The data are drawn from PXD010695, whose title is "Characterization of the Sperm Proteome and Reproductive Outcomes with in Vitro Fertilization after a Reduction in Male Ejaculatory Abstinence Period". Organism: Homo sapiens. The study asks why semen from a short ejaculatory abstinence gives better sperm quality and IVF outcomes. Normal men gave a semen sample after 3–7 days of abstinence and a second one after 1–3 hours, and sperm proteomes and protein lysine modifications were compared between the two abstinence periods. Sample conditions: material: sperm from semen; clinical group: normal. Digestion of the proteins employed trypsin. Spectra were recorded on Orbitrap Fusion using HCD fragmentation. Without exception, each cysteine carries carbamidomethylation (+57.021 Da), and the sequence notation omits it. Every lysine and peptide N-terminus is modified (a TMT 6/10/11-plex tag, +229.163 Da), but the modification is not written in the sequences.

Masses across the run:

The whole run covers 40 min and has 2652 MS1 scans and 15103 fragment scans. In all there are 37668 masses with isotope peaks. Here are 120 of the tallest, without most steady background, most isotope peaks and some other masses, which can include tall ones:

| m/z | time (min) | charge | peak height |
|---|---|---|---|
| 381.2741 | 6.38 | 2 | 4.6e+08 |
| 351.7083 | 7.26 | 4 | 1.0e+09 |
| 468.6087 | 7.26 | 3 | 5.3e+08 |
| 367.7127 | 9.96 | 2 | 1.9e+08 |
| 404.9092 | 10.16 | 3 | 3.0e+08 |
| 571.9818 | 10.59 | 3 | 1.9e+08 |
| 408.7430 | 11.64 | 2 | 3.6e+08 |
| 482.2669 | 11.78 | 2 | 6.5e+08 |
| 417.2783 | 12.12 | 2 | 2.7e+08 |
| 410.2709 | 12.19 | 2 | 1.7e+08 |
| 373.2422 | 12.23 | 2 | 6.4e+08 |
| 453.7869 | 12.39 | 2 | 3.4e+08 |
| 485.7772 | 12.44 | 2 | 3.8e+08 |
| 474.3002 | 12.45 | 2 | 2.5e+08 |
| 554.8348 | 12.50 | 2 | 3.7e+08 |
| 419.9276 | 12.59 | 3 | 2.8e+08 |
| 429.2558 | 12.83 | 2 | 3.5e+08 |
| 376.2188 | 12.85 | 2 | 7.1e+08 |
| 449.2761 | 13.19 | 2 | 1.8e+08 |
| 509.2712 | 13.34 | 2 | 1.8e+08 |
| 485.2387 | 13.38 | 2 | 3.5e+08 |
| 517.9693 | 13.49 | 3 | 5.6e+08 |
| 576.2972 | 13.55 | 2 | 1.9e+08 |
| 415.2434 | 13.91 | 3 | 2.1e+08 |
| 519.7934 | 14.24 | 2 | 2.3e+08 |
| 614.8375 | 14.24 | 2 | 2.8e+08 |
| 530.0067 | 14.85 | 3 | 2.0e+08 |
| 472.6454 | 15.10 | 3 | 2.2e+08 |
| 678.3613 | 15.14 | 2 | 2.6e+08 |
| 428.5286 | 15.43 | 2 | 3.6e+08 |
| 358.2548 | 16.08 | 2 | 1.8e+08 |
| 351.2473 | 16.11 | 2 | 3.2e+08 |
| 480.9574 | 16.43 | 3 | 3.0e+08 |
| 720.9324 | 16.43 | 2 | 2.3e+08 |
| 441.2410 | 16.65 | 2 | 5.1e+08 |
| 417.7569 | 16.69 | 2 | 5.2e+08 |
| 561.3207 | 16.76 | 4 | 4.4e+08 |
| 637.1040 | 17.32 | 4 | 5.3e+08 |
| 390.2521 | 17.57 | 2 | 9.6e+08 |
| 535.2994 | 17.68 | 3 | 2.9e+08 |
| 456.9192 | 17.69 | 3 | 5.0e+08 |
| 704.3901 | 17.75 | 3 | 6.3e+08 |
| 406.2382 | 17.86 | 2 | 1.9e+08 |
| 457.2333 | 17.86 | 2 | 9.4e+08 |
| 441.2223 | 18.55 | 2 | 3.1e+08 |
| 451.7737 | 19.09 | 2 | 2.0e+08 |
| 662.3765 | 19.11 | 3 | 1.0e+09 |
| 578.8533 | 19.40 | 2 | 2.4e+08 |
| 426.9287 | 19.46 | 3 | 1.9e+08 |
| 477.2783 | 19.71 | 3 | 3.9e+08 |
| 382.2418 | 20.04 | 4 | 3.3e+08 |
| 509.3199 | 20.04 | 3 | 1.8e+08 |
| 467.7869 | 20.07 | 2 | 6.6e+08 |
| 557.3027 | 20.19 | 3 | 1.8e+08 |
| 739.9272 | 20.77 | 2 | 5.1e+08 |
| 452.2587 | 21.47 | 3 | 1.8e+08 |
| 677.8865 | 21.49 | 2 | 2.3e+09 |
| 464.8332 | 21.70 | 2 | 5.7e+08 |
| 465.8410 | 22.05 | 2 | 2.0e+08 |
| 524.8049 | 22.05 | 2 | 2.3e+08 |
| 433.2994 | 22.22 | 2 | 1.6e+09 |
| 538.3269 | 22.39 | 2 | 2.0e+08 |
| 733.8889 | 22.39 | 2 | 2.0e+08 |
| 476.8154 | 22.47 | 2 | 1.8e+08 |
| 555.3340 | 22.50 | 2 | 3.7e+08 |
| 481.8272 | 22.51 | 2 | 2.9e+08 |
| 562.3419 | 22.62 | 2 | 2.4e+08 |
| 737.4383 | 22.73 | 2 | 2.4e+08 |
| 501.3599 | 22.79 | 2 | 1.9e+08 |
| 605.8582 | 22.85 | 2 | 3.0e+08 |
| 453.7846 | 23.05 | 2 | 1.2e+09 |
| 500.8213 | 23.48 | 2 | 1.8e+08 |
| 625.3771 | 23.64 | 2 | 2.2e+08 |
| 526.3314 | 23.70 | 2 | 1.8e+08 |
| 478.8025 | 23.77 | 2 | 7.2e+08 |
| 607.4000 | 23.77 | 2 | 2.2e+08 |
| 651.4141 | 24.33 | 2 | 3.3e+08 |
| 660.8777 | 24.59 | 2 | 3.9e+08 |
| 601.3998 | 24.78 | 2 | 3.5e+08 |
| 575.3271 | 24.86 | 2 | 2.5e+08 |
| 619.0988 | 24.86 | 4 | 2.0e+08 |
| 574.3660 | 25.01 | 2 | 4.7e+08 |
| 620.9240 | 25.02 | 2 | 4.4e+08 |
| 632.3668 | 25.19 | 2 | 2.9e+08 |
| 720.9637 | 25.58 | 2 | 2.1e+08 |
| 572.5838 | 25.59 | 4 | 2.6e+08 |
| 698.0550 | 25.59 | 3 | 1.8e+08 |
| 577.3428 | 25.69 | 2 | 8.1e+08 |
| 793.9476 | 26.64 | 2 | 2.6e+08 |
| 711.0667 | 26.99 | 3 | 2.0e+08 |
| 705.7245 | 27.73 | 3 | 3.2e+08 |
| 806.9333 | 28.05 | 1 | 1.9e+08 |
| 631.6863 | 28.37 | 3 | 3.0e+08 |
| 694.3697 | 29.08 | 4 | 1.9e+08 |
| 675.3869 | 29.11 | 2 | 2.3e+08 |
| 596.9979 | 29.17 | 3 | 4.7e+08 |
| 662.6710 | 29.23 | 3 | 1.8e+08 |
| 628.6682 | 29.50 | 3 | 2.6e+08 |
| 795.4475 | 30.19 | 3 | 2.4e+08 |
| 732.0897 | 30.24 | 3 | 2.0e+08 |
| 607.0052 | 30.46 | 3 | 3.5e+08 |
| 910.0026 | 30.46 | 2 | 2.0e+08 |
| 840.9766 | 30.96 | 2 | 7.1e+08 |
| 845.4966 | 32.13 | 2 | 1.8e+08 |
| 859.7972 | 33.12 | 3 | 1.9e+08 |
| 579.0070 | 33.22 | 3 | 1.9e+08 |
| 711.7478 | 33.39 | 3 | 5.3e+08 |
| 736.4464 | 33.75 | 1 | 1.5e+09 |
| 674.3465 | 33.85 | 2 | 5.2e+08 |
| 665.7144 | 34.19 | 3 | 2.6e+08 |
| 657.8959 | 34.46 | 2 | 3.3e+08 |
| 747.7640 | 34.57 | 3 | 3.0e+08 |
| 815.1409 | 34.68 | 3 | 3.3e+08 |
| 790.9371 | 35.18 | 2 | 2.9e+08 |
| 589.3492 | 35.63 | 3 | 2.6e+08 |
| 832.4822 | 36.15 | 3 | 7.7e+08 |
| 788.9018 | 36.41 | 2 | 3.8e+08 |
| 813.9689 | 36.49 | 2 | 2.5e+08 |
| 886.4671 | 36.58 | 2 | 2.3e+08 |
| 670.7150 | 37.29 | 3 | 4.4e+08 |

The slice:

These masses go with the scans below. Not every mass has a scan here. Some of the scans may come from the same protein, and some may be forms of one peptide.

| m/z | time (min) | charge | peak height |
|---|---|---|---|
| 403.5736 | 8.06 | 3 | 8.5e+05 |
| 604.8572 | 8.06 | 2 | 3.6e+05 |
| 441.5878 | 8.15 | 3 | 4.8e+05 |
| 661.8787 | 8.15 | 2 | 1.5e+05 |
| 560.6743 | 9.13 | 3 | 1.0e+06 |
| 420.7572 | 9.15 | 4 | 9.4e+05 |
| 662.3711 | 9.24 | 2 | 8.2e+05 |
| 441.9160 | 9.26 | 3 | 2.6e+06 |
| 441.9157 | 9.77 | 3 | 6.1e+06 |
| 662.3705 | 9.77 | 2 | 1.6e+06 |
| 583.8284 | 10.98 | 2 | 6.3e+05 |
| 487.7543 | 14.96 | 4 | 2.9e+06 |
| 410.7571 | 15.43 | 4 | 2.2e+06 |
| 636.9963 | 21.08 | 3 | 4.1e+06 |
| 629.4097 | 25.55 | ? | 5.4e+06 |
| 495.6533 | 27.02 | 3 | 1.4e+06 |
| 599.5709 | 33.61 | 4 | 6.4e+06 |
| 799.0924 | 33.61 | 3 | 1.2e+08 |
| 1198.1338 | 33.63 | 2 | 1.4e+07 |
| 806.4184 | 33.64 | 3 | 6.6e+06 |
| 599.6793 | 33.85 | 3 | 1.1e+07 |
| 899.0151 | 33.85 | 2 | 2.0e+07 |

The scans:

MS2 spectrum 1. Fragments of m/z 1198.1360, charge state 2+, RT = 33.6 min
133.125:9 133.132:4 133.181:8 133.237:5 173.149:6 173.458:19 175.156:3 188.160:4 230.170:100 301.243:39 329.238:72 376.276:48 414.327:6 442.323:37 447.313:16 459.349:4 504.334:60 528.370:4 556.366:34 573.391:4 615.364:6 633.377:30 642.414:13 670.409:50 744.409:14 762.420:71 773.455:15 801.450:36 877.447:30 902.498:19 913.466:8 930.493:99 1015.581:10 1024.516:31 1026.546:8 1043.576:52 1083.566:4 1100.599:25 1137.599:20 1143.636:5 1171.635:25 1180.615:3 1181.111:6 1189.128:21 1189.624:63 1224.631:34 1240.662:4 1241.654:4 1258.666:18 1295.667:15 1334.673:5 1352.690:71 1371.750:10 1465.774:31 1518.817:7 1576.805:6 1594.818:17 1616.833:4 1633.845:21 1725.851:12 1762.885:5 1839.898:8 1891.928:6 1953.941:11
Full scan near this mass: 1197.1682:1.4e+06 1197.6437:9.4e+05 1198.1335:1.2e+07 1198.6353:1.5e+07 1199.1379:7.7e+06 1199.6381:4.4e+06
Matched peaks: 376.28 (y_1), 447.31 (y_2), 504.33 (y_3), 633.38 (y_4), 762.42 (y_5), 877.45 (y_6), 1024.52 (y_7), 1137.60 (y_8), 1224.63 (y_9), 1295.67 (y_10), 1352.69 (y_11), 1465.77 (y_12), 1594.82 (y_13), 1725.85 (y_14), 1839.90 (y_15), 1953.94 (y_16), 329.24 (b_1), 442.32 (b_2), 556.37 (b_3), 670.41 (b_4), 801.45 (b_5), 930.49 (b_6), 1043.58 (b_7), 1100.60 (b_8), 1171.64 (b_9), 1258.67 (b_10), 1371.75 (b_11), 1518.82 (b_12), 1633.85 (b_13), 1762.89 (b_14), 1891.93 (b_15), 615.36 (y_4-H2O), 744.41 (y_5-H2O), 1334.67 (y_11-H2O), 1576.81 (y_13-H2O), 913.47 (b_6-NH3), 1026.55 (b_7-NH3), 1083.57 (b_8-NH3), 1240.66 (b_10-H2O), 1616.83 (b_13-NH3), 301.24 (a_1), 414.33 (a_2), 528.37 (a_3), 642.41 (a_4), 773.46 (a_5), 902.50 (a_6), 1015.58 (a_7), 1143.64 (a_9), 1189.13 (parent-H2O++), 1189.62 (parent-NH3++), 230.17 (whole tag)
Best match: VLNNMEIGASLFDEEGAK
Confidence in the match: very strong

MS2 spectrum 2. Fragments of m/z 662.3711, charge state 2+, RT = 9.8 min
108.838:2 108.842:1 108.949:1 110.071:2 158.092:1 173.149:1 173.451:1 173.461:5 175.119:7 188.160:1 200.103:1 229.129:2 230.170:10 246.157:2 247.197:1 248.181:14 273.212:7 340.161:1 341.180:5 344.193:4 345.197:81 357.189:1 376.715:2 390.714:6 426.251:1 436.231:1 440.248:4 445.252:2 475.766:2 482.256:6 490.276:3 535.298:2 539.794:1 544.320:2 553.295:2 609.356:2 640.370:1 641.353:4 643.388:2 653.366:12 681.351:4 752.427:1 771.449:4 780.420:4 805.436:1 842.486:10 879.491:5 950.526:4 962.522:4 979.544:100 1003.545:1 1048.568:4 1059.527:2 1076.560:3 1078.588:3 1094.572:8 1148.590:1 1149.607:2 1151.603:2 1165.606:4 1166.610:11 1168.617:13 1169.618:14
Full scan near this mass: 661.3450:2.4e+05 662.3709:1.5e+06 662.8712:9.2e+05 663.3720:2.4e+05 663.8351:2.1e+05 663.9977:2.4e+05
Matched peaks: 175.12 (y_1), 246.16 (y_2), 445.25 (y_4), 544.32 (y_5), 643.39 (y_6), 771.45 (y_7), 842.49 (y_8), 979.54 (y_9), 490.28 (y_9++), 345.20 (b_1), 482.26 (b_2), 553.30 (b_3), 681.35 (b_4), 780.42 (b_5), 390.71 (b_5++), 879.49 (b_6), 440.25 (b_6++), 950.53 (b_7), 475.77 (b_7++), 1078.59 (b_8), 539.79 (b_8++), 158.09 (y_1-NH3), 229.13 (y_2-NH3), 357.19 (y_3-NH3), 962.52 (y_9-NH3), 752.43 (a_5), 653.37 (parent-H2O++), 200.10 (internal AQ), 436.23 (internal HAQV), 110.07 (imm H), 230.17 (whole tag)
Best match: N[Deamidated]HAQVVAQAR
Confidence in the match: very strong

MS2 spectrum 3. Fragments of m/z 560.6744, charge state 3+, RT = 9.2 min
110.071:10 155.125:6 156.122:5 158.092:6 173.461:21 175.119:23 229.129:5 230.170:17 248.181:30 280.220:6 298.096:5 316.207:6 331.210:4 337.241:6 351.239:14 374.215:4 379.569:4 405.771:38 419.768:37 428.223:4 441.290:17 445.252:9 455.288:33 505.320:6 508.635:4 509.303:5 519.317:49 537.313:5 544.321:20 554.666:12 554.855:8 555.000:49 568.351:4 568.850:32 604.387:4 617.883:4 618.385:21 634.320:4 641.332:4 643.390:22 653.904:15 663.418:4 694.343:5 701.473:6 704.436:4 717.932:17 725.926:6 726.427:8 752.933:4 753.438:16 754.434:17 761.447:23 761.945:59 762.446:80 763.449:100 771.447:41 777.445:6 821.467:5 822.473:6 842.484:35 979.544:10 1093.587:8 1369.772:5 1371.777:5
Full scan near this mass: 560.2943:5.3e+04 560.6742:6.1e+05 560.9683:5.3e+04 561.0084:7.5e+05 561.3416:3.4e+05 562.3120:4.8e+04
Compared with scan 2, the neutral mass is about 356.27 Da heavier. Recurring here: that scan's y_1, y_4, y_5, y_6, y_7, y_8 and y_9. Shifted by that mass, divided by the ion's charge: scan 2's b_1 to 701.47 (b_2 here), b_5++ to 568.85 (b_6++ here), b_6++ to 618.39 (b_7++ here), b_7++ to 653.90 (b_8++ here), b_8++ to 717.93 (b_9++ here).
Matched peaks: 175.12 (y_1), 374.22 (y_3), 445.25 (y_4), 544.32 (y_5), 643.39 (y_6), 771.45 (y_7), 842.48 (y_8), 979.54 (y_9), 1093.59 (y_10), 701.47 (b_2), 351.24 (b_2++), 419.77 (b_3++), 455.29 (b_4++), 519.32 (b_5++), 568.85 (b_6++), 618.39 (b_7++), 653.90 (b_8++), 717.93 (b_9++), 158.09 (y_1-NH3), 229.13 (y_2-NH3), 428.22 (y_4-NH3), 554.67 (parent-H2O+++), 555.00 (parent-NH3+++), 110.07 (imm H), 230.17 (whole tag)
Best match: KNHAQVVAQAR
Confidence in the match: very strong

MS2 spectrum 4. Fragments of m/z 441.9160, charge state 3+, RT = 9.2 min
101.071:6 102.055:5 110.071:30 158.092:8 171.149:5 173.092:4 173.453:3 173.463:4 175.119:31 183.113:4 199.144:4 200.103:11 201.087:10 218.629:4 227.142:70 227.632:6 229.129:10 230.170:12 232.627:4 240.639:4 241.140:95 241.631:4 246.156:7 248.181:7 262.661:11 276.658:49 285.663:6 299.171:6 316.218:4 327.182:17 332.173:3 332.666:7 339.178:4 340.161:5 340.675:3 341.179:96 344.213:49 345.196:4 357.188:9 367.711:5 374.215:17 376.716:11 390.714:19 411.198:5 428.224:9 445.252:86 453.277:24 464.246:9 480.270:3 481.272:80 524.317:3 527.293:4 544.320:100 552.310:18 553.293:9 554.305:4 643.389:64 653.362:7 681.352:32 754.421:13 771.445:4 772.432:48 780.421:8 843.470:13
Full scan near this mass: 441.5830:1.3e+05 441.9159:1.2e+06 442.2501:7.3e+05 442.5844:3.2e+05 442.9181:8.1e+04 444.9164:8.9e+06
The same neutral mass as scan 2, at another charge. A modification may sit on another residue here, which would move the fragments between the two sites. Shared peaks include that scan's b_4, b_5, b_5++, y_1, y_2, y_4, y_5 and y_6.
Matched peaks: 175.12 (y_1), 246.16 (y_2), 374.22 (y_3), 445.25 (y_4), 544.32 (y_5), 643.39 (y_6), 772.43 (y_7), 843.47 (y_8), 344.21 (b_1), 481.27 (b_2), 241.14 (b_2++), 552.31 (b_3), 276.66 (b_3++), 681.35 (b_4), 341.18 (b_4++), 780.42 (b_5), 390.71 (b_5++), 158.09 (y_1-NH3), 229.13 (y_2-NH3), 357.19 (y_3-NH3), 428.22 (y_4-NH3), 527.29 (y_5-NH3), 464.25 (b_2-NH3), 232.63 (b_2-NH3++), 332.17 (b_4-H2O++), 332.67 (b_4-NH3++), 316.22 (a_1), 453.28 (a_2), 524.32 (a_3), 171.15 (internal VV-CO), 173.09 (internal AQ[Deamidated]-CO), 199.14 (internal VV), 200.10 (internal AQ), 201.09 (internal AQ[Deamidated]), 299.17 (internal VAQ), 101.07 (imm Q), 110.07 (imm H), 230.17 (whole tag)
Best match: NHAQ[Deamidated]VVAQAR
Confidence in the match: very strong

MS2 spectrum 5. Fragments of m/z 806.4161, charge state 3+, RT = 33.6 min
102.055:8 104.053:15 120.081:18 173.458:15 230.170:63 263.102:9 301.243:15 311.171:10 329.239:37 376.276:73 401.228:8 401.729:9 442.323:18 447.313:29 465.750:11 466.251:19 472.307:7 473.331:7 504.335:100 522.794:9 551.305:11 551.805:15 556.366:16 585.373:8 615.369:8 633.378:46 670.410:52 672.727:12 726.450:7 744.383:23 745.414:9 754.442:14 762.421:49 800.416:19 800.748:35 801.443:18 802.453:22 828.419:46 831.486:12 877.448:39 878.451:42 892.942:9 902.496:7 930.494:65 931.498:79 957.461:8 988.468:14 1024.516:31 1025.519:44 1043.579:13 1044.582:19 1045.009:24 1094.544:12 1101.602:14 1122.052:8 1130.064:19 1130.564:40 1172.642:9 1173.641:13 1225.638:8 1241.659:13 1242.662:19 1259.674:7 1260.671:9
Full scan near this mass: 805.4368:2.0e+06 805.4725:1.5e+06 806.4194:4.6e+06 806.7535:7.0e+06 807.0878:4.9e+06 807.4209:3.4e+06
Matched peaks: none made
Best match: unknown

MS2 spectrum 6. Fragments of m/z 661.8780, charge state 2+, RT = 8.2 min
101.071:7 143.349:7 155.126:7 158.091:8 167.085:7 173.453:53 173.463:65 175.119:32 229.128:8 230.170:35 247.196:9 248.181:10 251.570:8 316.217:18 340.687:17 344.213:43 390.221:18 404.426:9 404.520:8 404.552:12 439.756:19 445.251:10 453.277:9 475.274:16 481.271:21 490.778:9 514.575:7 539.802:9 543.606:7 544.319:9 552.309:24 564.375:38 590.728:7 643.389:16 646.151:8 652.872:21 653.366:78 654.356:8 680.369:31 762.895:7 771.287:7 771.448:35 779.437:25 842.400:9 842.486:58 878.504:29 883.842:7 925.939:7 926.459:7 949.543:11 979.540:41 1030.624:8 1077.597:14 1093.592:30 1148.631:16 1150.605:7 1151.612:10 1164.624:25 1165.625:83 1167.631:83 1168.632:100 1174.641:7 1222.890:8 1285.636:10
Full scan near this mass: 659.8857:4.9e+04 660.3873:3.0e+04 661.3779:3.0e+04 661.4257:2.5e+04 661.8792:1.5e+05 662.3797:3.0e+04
Against scan 4, this peptide measures about 0.98 Da lighter. Shared peaks include that scan's b_1, b_2, b_3, y_1, y_4, y_5 and y_6. Shifted by that mass, divided by the ion's charge: scan 4's b_4 to 680.37, b_5 to 779.44, b_5++ to 390.22, y_7 to 771.45, y_8 to 842.49.
Matched peaks: 175.12 (y_1), 445.25 (y_4), 544.32 (y_5), 643.39 (y_6), 771.45 (y_7), 842.49 (y_8), 979.54 (y_9), 344.21 (b_1), 481.27 (b_2), 552.31 (b_3), 680.37 (b_4), 779.44 (b_5), 390.22 (b_5++), 878.50 (b_6), 439.76 (b_6++), 949.54 (b_7), 475.27 (b_7++), 1077.60 (b_8), 1148.63 (b_9), 158.09 (y_1-NH3), 229.13 (y_2-NH3), 316.22 (a_1), 453.28 (a_2), 652.87 (parent-H2O++), 653.37 (parent-NH3++), 101.07 (imm Q), 230.17 (whole tag)
Best match: NHAQVVAQAR
Confidence in the match: very strong

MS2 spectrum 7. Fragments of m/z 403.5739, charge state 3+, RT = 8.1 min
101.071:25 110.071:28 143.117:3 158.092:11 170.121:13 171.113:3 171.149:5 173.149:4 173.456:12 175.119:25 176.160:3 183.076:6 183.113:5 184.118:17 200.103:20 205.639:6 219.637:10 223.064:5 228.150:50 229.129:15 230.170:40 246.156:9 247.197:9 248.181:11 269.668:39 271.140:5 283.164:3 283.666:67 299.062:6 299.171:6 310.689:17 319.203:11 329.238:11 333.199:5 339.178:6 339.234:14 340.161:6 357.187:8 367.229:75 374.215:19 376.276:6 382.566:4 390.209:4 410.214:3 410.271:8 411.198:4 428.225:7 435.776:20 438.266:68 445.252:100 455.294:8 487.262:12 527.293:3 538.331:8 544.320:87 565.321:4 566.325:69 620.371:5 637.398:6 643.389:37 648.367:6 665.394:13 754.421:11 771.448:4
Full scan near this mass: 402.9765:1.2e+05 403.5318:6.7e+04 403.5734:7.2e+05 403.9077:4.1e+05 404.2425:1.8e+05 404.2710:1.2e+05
Compared with scan 6, this peptide measures about 114.04 Da lighter. Shared peaks include scan 6's y_1, y_4, y_5, y_6 and y_7. Moved by the same mass, divided by the ion's charge: scan 6's b_2 to 367.23 (b_1 here), b_3 to 438.27 (b_2 here), b_4 to 566.33 (b_3 here), b_5 to 665.39 (b_4 here), b_5++ to 333.20 (b_4++ here).
Matched peaks: 175.12 (y_1), 246.16 (y_2), 374.22 (y_3), 445.25 (y_4), 544.32 (y_5), 643.39 (y_6), 771.45 (y_7), 367.23 (b_1), 184.12 (b_1++), 438.27 (b_2), 219.64 (b_2++), 566.33 (b_3), 283.67 (b_3++), 665.39 (b_4), 333.20 (b_4++), 158.09 (y_1-NH3), 229.13 (y_2-NH3), 357.19 (y_3-NH3), 428.23 (y_4-NH3), 527.29 (y_5-NH3), 754.42 (y_7-NH3), 648.37 (b_4-NH3), 339.23 (a_1), 410.27 (a_2), 538.33 (a_3), 637.40 (a_4), 143.12 (internal VA-CO), 171.11 (internal VA), 200.10 (internal AQ), 271.14 (internal AQA), 299.17 (internal AQV), 101.07 (imm Q), 110.07 (imm H), 230.17 (whole tag)
Best match: HAQVVAQAR
Confidence in the match: very strong

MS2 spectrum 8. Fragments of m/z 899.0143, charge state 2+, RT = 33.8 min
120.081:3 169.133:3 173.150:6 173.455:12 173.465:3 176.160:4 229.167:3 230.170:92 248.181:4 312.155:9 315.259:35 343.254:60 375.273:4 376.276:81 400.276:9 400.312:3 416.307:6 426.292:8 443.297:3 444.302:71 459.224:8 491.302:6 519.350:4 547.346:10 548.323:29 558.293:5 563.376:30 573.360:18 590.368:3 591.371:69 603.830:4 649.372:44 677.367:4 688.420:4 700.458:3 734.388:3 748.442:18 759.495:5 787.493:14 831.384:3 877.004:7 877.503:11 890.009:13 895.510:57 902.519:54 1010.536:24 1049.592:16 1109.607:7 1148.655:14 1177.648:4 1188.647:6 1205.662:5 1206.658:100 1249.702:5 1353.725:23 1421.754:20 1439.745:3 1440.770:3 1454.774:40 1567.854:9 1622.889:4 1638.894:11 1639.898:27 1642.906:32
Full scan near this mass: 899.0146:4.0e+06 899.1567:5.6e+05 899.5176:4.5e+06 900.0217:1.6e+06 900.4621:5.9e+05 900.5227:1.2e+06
Matched peaks: 376.28 (y_1), 491.30 (y_2), 548.32 (y_3), 649.37 (y_4), 748.44 (y_5), 895.51 (y_6), 1010.54 (y_7), 1109.61 (y_8), 1206.66 (y_9), 603.83 (y_9++), 1353.73 (y_10), 677.37 (y_10++), 1454.77 (y_11), 343.25 (b_1), 444.30 (b_2), 591.37 (b_3), 688.42 (b_4), 787.49 (b_5), 902.52 (b_6), 1049.59 (b_7), 1148.66 (b_8), 1249.70 (b_9), 1421.75 (b_11), 877.50 (y_6-H2O), 1188.65 (y_9-H2O), 426.29 (b_2-H2O), 573.36 (b_3-H2O), 315.26 (a_1), 416.31 (a_2), 563.38 (a_3), 759.50 (a_5), 890.01 (parent-H2O++), 312.16 (internal PVD), 459.22 (internal FPVD), 558.29 (internal PVDFV), 120.08 (imm F), 230.17 (whole tag)
Best match: ITFPVDFVTGDK
Confidence in the match: very strong

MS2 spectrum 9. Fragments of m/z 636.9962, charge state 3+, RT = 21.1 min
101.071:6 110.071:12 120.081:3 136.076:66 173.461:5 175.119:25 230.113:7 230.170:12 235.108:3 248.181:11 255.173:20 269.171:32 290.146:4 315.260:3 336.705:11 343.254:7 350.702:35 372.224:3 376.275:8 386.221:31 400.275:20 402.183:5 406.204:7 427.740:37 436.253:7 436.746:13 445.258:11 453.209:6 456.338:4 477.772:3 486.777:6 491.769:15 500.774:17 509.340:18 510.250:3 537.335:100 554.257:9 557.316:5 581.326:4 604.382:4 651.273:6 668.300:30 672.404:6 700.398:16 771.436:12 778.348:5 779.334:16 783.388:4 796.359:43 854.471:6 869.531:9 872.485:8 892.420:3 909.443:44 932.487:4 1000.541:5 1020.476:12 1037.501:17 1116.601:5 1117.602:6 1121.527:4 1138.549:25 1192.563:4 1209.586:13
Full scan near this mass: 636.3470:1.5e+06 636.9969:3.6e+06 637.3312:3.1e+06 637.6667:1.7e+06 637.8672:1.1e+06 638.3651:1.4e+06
Matched peaks: 175.12 (y_1), 290.15 (y_2), 453.21 (y_3), 554.26 (y_4), 668.30 (y_5), 796.36 (y_6), 909.44 (y_7), 1037.50 (y_8), 1138.55 (y_9), 1209.59 (y_10), 343.25 (b_1), 400.28 (b_2), 537.34 (b_3), 269.17 (b_3++), 700.40 (b_4), 350.70 (b_4++), 771.44 (b_5), 386.22 (b_5++), 872.49 (b_6), 436.75 (b_6++), 1000.54 (b_7), 500.77 (b_7++), 557.32 (b_8++), 651.27 (y_5-NH3), 778.35 (y_6-H2O), 779.33 (y_6-NH3), 892.42 (y_7-NH3), 1020.48 (y_8-NH3), 510.25 (y_8-H2O++), 1121.53 (y_9-NH3), 1192.56 (y_10-NH3), 854.47 (b_6-H2O), 427.74 (b_6-H2O++), 491.77 (b_7-H2O++), 315.26 (a_1), 509.34 (a_3), 672.40 (a_4), 230.11 (internal TQ), 235.11 (internal YA), 101.07 (imm Q), 110.07 (imm H), 136.08 (imm Y), 230.17 (whole tag)
Best match: LGHYATQLQNTYDR
Confidence in the match: very strong

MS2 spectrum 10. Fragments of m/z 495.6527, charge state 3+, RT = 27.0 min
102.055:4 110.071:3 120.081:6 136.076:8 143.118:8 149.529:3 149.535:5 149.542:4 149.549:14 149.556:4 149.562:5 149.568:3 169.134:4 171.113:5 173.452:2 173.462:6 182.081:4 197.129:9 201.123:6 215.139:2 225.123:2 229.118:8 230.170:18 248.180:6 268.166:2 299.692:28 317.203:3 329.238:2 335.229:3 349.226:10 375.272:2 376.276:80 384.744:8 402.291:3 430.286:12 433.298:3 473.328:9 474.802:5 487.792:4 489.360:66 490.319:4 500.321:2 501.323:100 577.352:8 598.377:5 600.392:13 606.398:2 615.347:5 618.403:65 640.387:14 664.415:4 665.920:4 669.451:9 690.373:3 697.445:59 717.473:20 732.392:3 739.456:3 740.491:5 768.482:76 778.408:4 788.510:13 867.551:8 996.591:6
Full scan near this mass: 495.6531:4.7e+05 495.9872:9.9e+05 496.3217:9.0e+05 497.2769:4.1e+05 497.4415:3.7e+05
Matched peaks: 376.28 (y_1), 489.36 (y_2), 618.40 (y_3), 717.47 (y_4), 788.51 (y_5), 317.20 (b_1), 430.29 (b_2), 501.32 (b_3), 598.38 (b_4), 697.45 (b_5), 768.48 (b_6), 867.55 (b_7), 996.59 (b_8), 600.39 (y_3-H2O), 402.29 (a_2), 473.33 (a_3), 669.45 (a_5), 740.49 (a_6), 143.12 (internal VA-CO), 169.13 (internal PV-CO), 171.11 (internal VA), 197.13 (internal PV), 201.12 (internal VE-CO), 229.12 (internal VE), 268.17 (internal APV), 102.06 (imm E), 230.17 (whole tag)
Best match: SLAPVAVELK
Confidence in the match: very strong

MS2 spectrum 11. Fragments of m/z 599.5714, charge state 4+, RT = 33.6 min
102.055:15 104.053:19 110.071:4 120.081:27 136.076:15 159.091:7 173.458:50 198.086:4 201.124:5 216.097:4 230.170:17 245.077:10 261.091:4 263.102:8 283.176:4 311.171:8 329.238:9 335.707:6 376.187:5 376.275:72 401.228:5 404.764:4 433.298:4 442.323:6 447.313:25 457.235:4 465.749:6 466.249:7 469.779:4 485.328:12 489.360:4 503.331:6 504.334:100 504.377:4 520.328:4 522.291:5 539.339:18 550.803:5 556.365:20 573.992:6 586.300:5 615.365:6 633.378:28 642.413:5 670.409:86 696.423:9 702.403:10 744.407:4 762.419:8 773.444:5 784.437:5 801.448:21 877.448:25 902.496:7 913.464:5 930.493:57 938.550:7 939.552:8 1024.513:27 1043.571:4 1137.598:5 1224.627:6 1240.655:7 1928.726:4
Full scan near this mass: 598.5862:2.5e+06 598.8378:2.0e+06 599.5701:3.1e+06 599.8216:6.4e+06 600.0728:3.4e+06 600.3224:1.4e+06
The same neutral mass as scan 1, in a different charge state and at about the same time. Recurring here: that scan's y_2, y_3, y_4, y_5, y_6, y_7, y_8 and y_9.
Matched peaks: 376.28 (y_1), 447.31 (y_2), 504.33 (y_3), 633.38 (y_4), 762.42 (y_5), 877.45 (y_6), 1024.51 (y_7), 1137.60 (y_8), 1224.63 (y_9), 329.24 (b_1), 442.32 (b_2), 556.37 (b_3), 670.41 (b_4), 801.45 (b_5), 930.49 (b_6), 1043.57 (b_7), 615.37 (y_4-H2O), 744.41 (y_5-H2O), 539.34 (b_3-NH3), 913.46 (b_6-NH3), 1240.66 (b_10-H2O), 642.41 (a_4), 902.50 (a_6), 198.09 (internal GAS-H2O), 201.12 (internal SL), 216.10 (internal GAS), 245.08 (internal DE), 261.09 (internal ME), 263.10 (internal FD), 376.19 (internal LFD), 102.06 (imm E), 104.05 (imm M), 120.08 (imm F), 230.17 (whole tag)
Best match: VLNNMEIGASLFDEEGAK
Confidence in the match: very strong
Likely co-fragmented peptide: LAALPENPPAIDWAYYK (4+, m/z 598.34): 485.33 (b_3), 702.40 (y_3), 773.44 (y_4), 938.55 (b_7)

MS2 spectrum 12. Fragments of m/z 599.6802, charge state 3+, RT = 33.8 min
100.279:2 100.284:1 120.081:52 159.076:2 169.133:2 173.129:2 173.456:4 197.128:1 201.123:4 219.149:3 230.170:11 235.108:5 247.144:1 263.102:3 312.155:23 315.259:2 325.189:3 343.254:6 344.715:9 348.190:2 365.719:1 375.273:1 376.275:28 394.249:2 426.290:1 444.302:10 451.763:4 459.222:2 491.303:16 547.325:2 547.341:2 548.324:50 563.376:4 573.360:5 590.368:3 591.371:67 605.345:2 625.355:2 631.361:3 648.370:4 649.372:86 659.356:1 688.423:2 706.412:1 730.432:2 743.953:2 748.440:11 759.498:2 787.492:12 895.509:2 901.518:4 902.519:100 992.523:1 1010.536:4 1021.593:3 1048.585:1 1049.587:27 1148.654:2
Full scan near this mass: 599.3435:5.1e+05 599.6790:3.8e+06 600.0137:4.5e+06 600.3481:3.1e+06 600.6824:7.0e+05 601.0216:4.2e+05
The same neutral mass as scan 8, at another charge and at about the same time. Shared peaks include scan 8's b_8, y_1, y_2, y_3, y_4, y_5, y_6 and y_7.
Matched peaks: 376.28 (y_1), 491.30 (y_2), 548.32 (y_3), 649.37 (y_4), 325.19 (y_4++), 748.44 (y_5), 895.51 (y_6), 1010.54 (y_7), 343.25 (b_1), 444.30 (b_2), 591.37 (b_3), 688.42 (b_4), 787.49 (b_5), 902.52 (b_6), 1049.59 (b_7), 1148.65 (b_8), 631.36 (y_4-H2O), 730.43 (y_5-H2O), 365.72 (y_5-H2O++), 992.52 (y_7-H2O), 426.29 (b_2-H2O), 573.36 (b_3-H2O), 315.26 (a_1), 563.38 (a_3), 759.50 (a_5), 1021.59 (a_7), 159.08 (internal TG), 169.13 (internal PV-CO), 173.13 (internal VT-CO), 197.13 (internal PV), 201.12 (internal VT), 219.15 (internal FV-CO), 235.11 (internal DF-CO), 247.14 (internal FV), 263.10 (internal DF), 312.16 (internal PVD), 348.19 (internal FVT), 459.22 (internal FPVD), 120.08 (imm F), 230.17 (whole tag)
Best match: ITFPVDFVTGDK
Confidence in the match: very strong

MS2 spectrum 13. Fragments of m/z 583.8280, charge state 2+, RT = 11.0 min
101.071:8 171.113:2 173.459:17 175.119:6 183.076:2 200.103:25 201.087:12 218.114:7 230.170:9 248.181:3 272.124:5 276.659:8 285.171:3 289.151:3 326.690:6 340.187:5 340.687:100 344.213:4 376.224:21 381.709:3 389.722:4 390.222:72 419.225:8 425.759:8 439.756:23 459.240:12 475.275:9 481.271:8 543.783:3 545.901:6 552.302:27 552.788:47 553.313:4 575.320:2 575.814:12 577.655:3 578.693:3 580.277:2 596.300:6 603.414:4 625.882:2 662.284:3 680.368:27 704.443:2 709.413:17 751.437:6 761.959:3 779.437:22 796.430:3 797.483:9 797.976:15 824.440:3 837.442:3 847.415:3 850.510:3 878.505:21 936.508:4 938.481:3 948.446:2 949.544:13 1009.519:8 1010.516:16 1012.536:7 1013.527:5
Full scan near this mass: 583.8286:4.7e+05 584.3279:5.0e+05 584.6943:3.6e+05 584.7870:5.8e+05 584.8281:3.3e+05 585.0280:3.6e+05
Compared with scan 6, this peptide measures about 156.10 Da lighter. The peaks in common include that scan's b_2, b_4, b_5, b_5++, b_6, b_6++, b_7 and b_7++. Moved by the same mass: scan 6's y_4 to 289.15 (y_3 here).
Matched peaks: 218.11 (y_2), 289.15 (y_3), 344.21 (b_1), 481.27 (b_2), 680.37 (b_4), 340.69 (b_4++), 779.44 (b_5), 390.22 (b_5++), 878.51 (b_6), 439.76 (b_6++), 949.54 (b_7), 475.28 (b_7++), 200.10 (y_2-H2O), 201.09 (y_2-NH3), 272.12 (y_3-NH3), 381.71 (b_5-NH3++), 751.44 (a_5), 850.51 (a_6), 575.32 (parent-NH3++), 171.11 (internal VA), 101.07 (imm Q), 230.17 (whole tag)
Best match: NHAQVVAQA
Confidence in the match: very strong

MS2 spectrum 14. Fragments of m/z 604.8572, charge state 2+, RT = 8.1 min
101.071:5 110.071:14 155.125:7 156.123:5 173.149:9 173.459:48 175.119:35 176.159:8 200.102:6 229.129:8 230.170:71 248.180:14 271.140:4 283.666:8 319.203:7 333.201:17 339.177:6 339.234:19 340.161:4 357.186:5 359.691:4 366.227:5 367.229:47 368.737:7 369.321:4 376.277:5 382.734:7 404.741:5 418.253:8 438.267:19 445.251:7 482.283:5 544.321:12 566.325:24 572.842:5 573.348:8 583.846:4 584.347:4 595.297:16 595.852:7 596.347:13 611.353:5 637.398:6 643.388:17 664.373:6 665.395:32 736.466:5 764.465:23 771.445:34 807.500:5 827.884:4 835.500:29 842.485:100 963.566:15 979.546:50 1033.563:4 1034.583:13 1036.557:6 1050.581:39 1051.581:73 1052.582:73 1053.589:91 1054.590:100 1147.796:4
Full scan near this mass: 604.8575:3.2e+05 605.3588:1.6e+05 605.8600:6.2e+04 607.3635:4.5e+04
Same neutral mass as scan 7, in a different charge state and at about the same time. Shared peaks include scan 7's b_3, b_4, b_4++, y_1, y_4, y_5, y_6 and y_7.
Matched peaks: 175.12 (y_1), 445.25 (y_4), 544.32 (y_5), 643.39 (y_6), 771.45 (y_7), 842.49 (y_8), 367.23 (b_1), 438.27 (b_2), 566.33 (b_3), 665.40 (b_4), 333.20 (b_4++), 764.47 (b_5), 382.73 (b_5++), 835.50 (b_6), 418.25 (b_6++), 963.57 (b_7), 482.28 (b_7++), 229.13 (y_2-NH3), 357.19 (y_3-NH3), 339.23 (a_1), 637.40 (a_4), 736.47 (a_5), 807.50 (a_6), 595.85 (parent-H2O++), 596.35 (parent-NH3++), 200.10 (internal AQ), 271.14 (internal AQA), 101.07 (imm Q), 110.07 (imm H), 230.17 (whole tag)
Best match: HAQVVAQAR
Confidence in the match: very strong

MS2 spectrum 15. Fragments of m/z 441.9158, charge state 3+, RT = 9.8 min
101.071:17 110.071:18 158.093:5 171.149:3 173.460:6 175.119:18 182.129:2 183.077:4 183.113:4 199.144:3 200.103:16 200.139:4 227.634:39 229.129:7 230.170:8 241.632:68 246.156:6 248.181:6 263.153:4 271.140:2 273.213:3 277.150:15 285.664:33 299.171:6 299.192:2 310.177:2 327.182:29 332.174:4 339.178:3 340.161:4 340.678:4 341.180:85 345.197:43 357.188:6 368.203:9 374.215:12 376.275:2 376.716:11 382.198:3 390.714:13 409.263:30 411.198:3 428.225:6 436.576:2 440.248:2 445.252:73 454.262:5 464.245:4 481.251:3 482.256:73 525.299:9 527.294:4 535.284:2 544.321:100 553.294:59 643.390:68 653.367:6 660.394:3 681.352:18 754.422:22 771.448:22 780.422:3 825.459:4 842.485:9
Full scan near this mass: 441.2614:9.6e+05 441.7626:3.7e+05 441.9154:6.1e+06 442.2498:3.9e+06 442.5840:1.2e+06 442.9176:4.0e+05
Same precursor as scan 4. A modification may sit on another residue here, which would move the fragments between the two sites. The peaks in common include that scan's b_5, b_5++, y_1, y_2, y_3, y_4, y_5 and y_6.
Matched peaks: 175.12 (y_1), 246.16 (y_2), 374.22 (y_3), 445.25 (y_4), 544.32 (y_5), 643.39 (y_6), 771.45 (y_7), 842.49 (y_8), 345.20 (b_1), 482.26 (b_2), 241.63 (b_2++), 553.29 (b_3), 277.15 (b_3++), 681.35 (b_4), 341.18 (b_4++), 780.42 (b_5), 390.71 (b_5++), 440.25 (b_6++), 158.09 (y_1-NH3), 229.13 (y_2-NH3), 357.19 (y_3-NH3), 428.23 (y_4-NH3), 527.29 (y_5-NH3), 754.42 (y_7-NH3), 825.46 (y_8-NH3), 464.25 (b_2-H2O), 535.28 (b_3-H2O), 332.17 (b_4-H2O++), 382.20 (b_5-NH3++), 454.26 (a_2), 525.30 (a_3), 171.15 (internal VV-CO), 199.14 (internal VV), 200.10 (internal AQ), 271.14 (internal AQA), 299.17 (internal AQV), 101.07 (imm Q), 110.07 (imm H), 230.17 (whole tag)
Best match: N[Deamidated]HAQVVAQAR
Confidence in the match: very strong

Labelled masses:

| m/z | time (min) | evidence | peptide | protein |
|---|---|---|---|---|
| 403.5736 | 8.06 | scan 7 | HAQVVAQAR | PGK2 |
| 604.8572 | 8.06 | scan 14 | HAQVVAQAR | PGK2 |
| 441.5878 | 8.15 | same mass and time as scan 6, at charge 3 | NHAQVVAQAR | PGK2 |
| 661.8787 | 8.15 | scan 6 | NHAQVVAQAR | PGK2 |
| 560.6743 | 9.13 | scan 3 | KNHAQVVAQAR | PGK2 |
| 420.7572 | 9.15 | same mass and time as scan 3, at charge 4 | KNHAQVVAQAR | PGK2 |
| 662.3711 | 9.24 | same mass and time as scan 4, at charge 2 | NHAQ[Deamidated]VVAQAR | PGK2 |
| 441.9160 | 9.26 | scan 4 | NHAQ[Deamidated]VVAQAR | PGK2 |
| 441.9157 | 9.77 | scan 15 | N[Deamidated]HAQVVAQAR | PGK2 |
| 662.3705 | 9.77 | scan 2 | N[Deamidated]HAQVVAQAR | PGK2 |
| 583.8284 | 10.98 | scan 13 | NHAQVVAQA | PGK2 |
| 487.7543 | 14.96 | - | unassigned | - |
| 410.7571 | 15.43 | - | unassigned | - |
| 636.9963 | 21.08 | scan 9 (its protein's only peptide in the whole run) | LGHYATQLQNTYDR | STAT5B (rests on one peptide) |
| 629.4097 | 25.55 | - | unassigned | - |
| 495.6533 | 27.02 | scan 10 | SLAPVAVELK | PGK2 |
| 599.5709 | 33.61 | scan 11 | VLNNMEIGASLFDEEGAK | PGK2 |
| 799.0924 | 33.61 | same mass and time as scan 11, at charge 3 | VLNNMEIGASLFDEEGAK | PGK2 |
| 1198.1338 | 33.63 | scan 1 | VLNNMEIGASLFDEEGAK | PGK2 |
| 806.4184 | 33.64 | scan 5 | unassigned | - |
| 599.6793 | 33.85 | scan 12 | ITFPVDFVTGDK | PGK2 |
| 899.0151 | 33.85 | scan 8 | ITFPVDFVTGDK | PGK2 |

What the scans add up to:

- Scans 1, 2, 3, 4, 6, 7, 8, 10, 11, 12, 13, 14 and 15: 7 peptides of Phosphoglycerate kinase 2 (PGK2, P07205). These scans cover residues 77-86, 247-264, 280-291 and 322-332 of its 417 residues.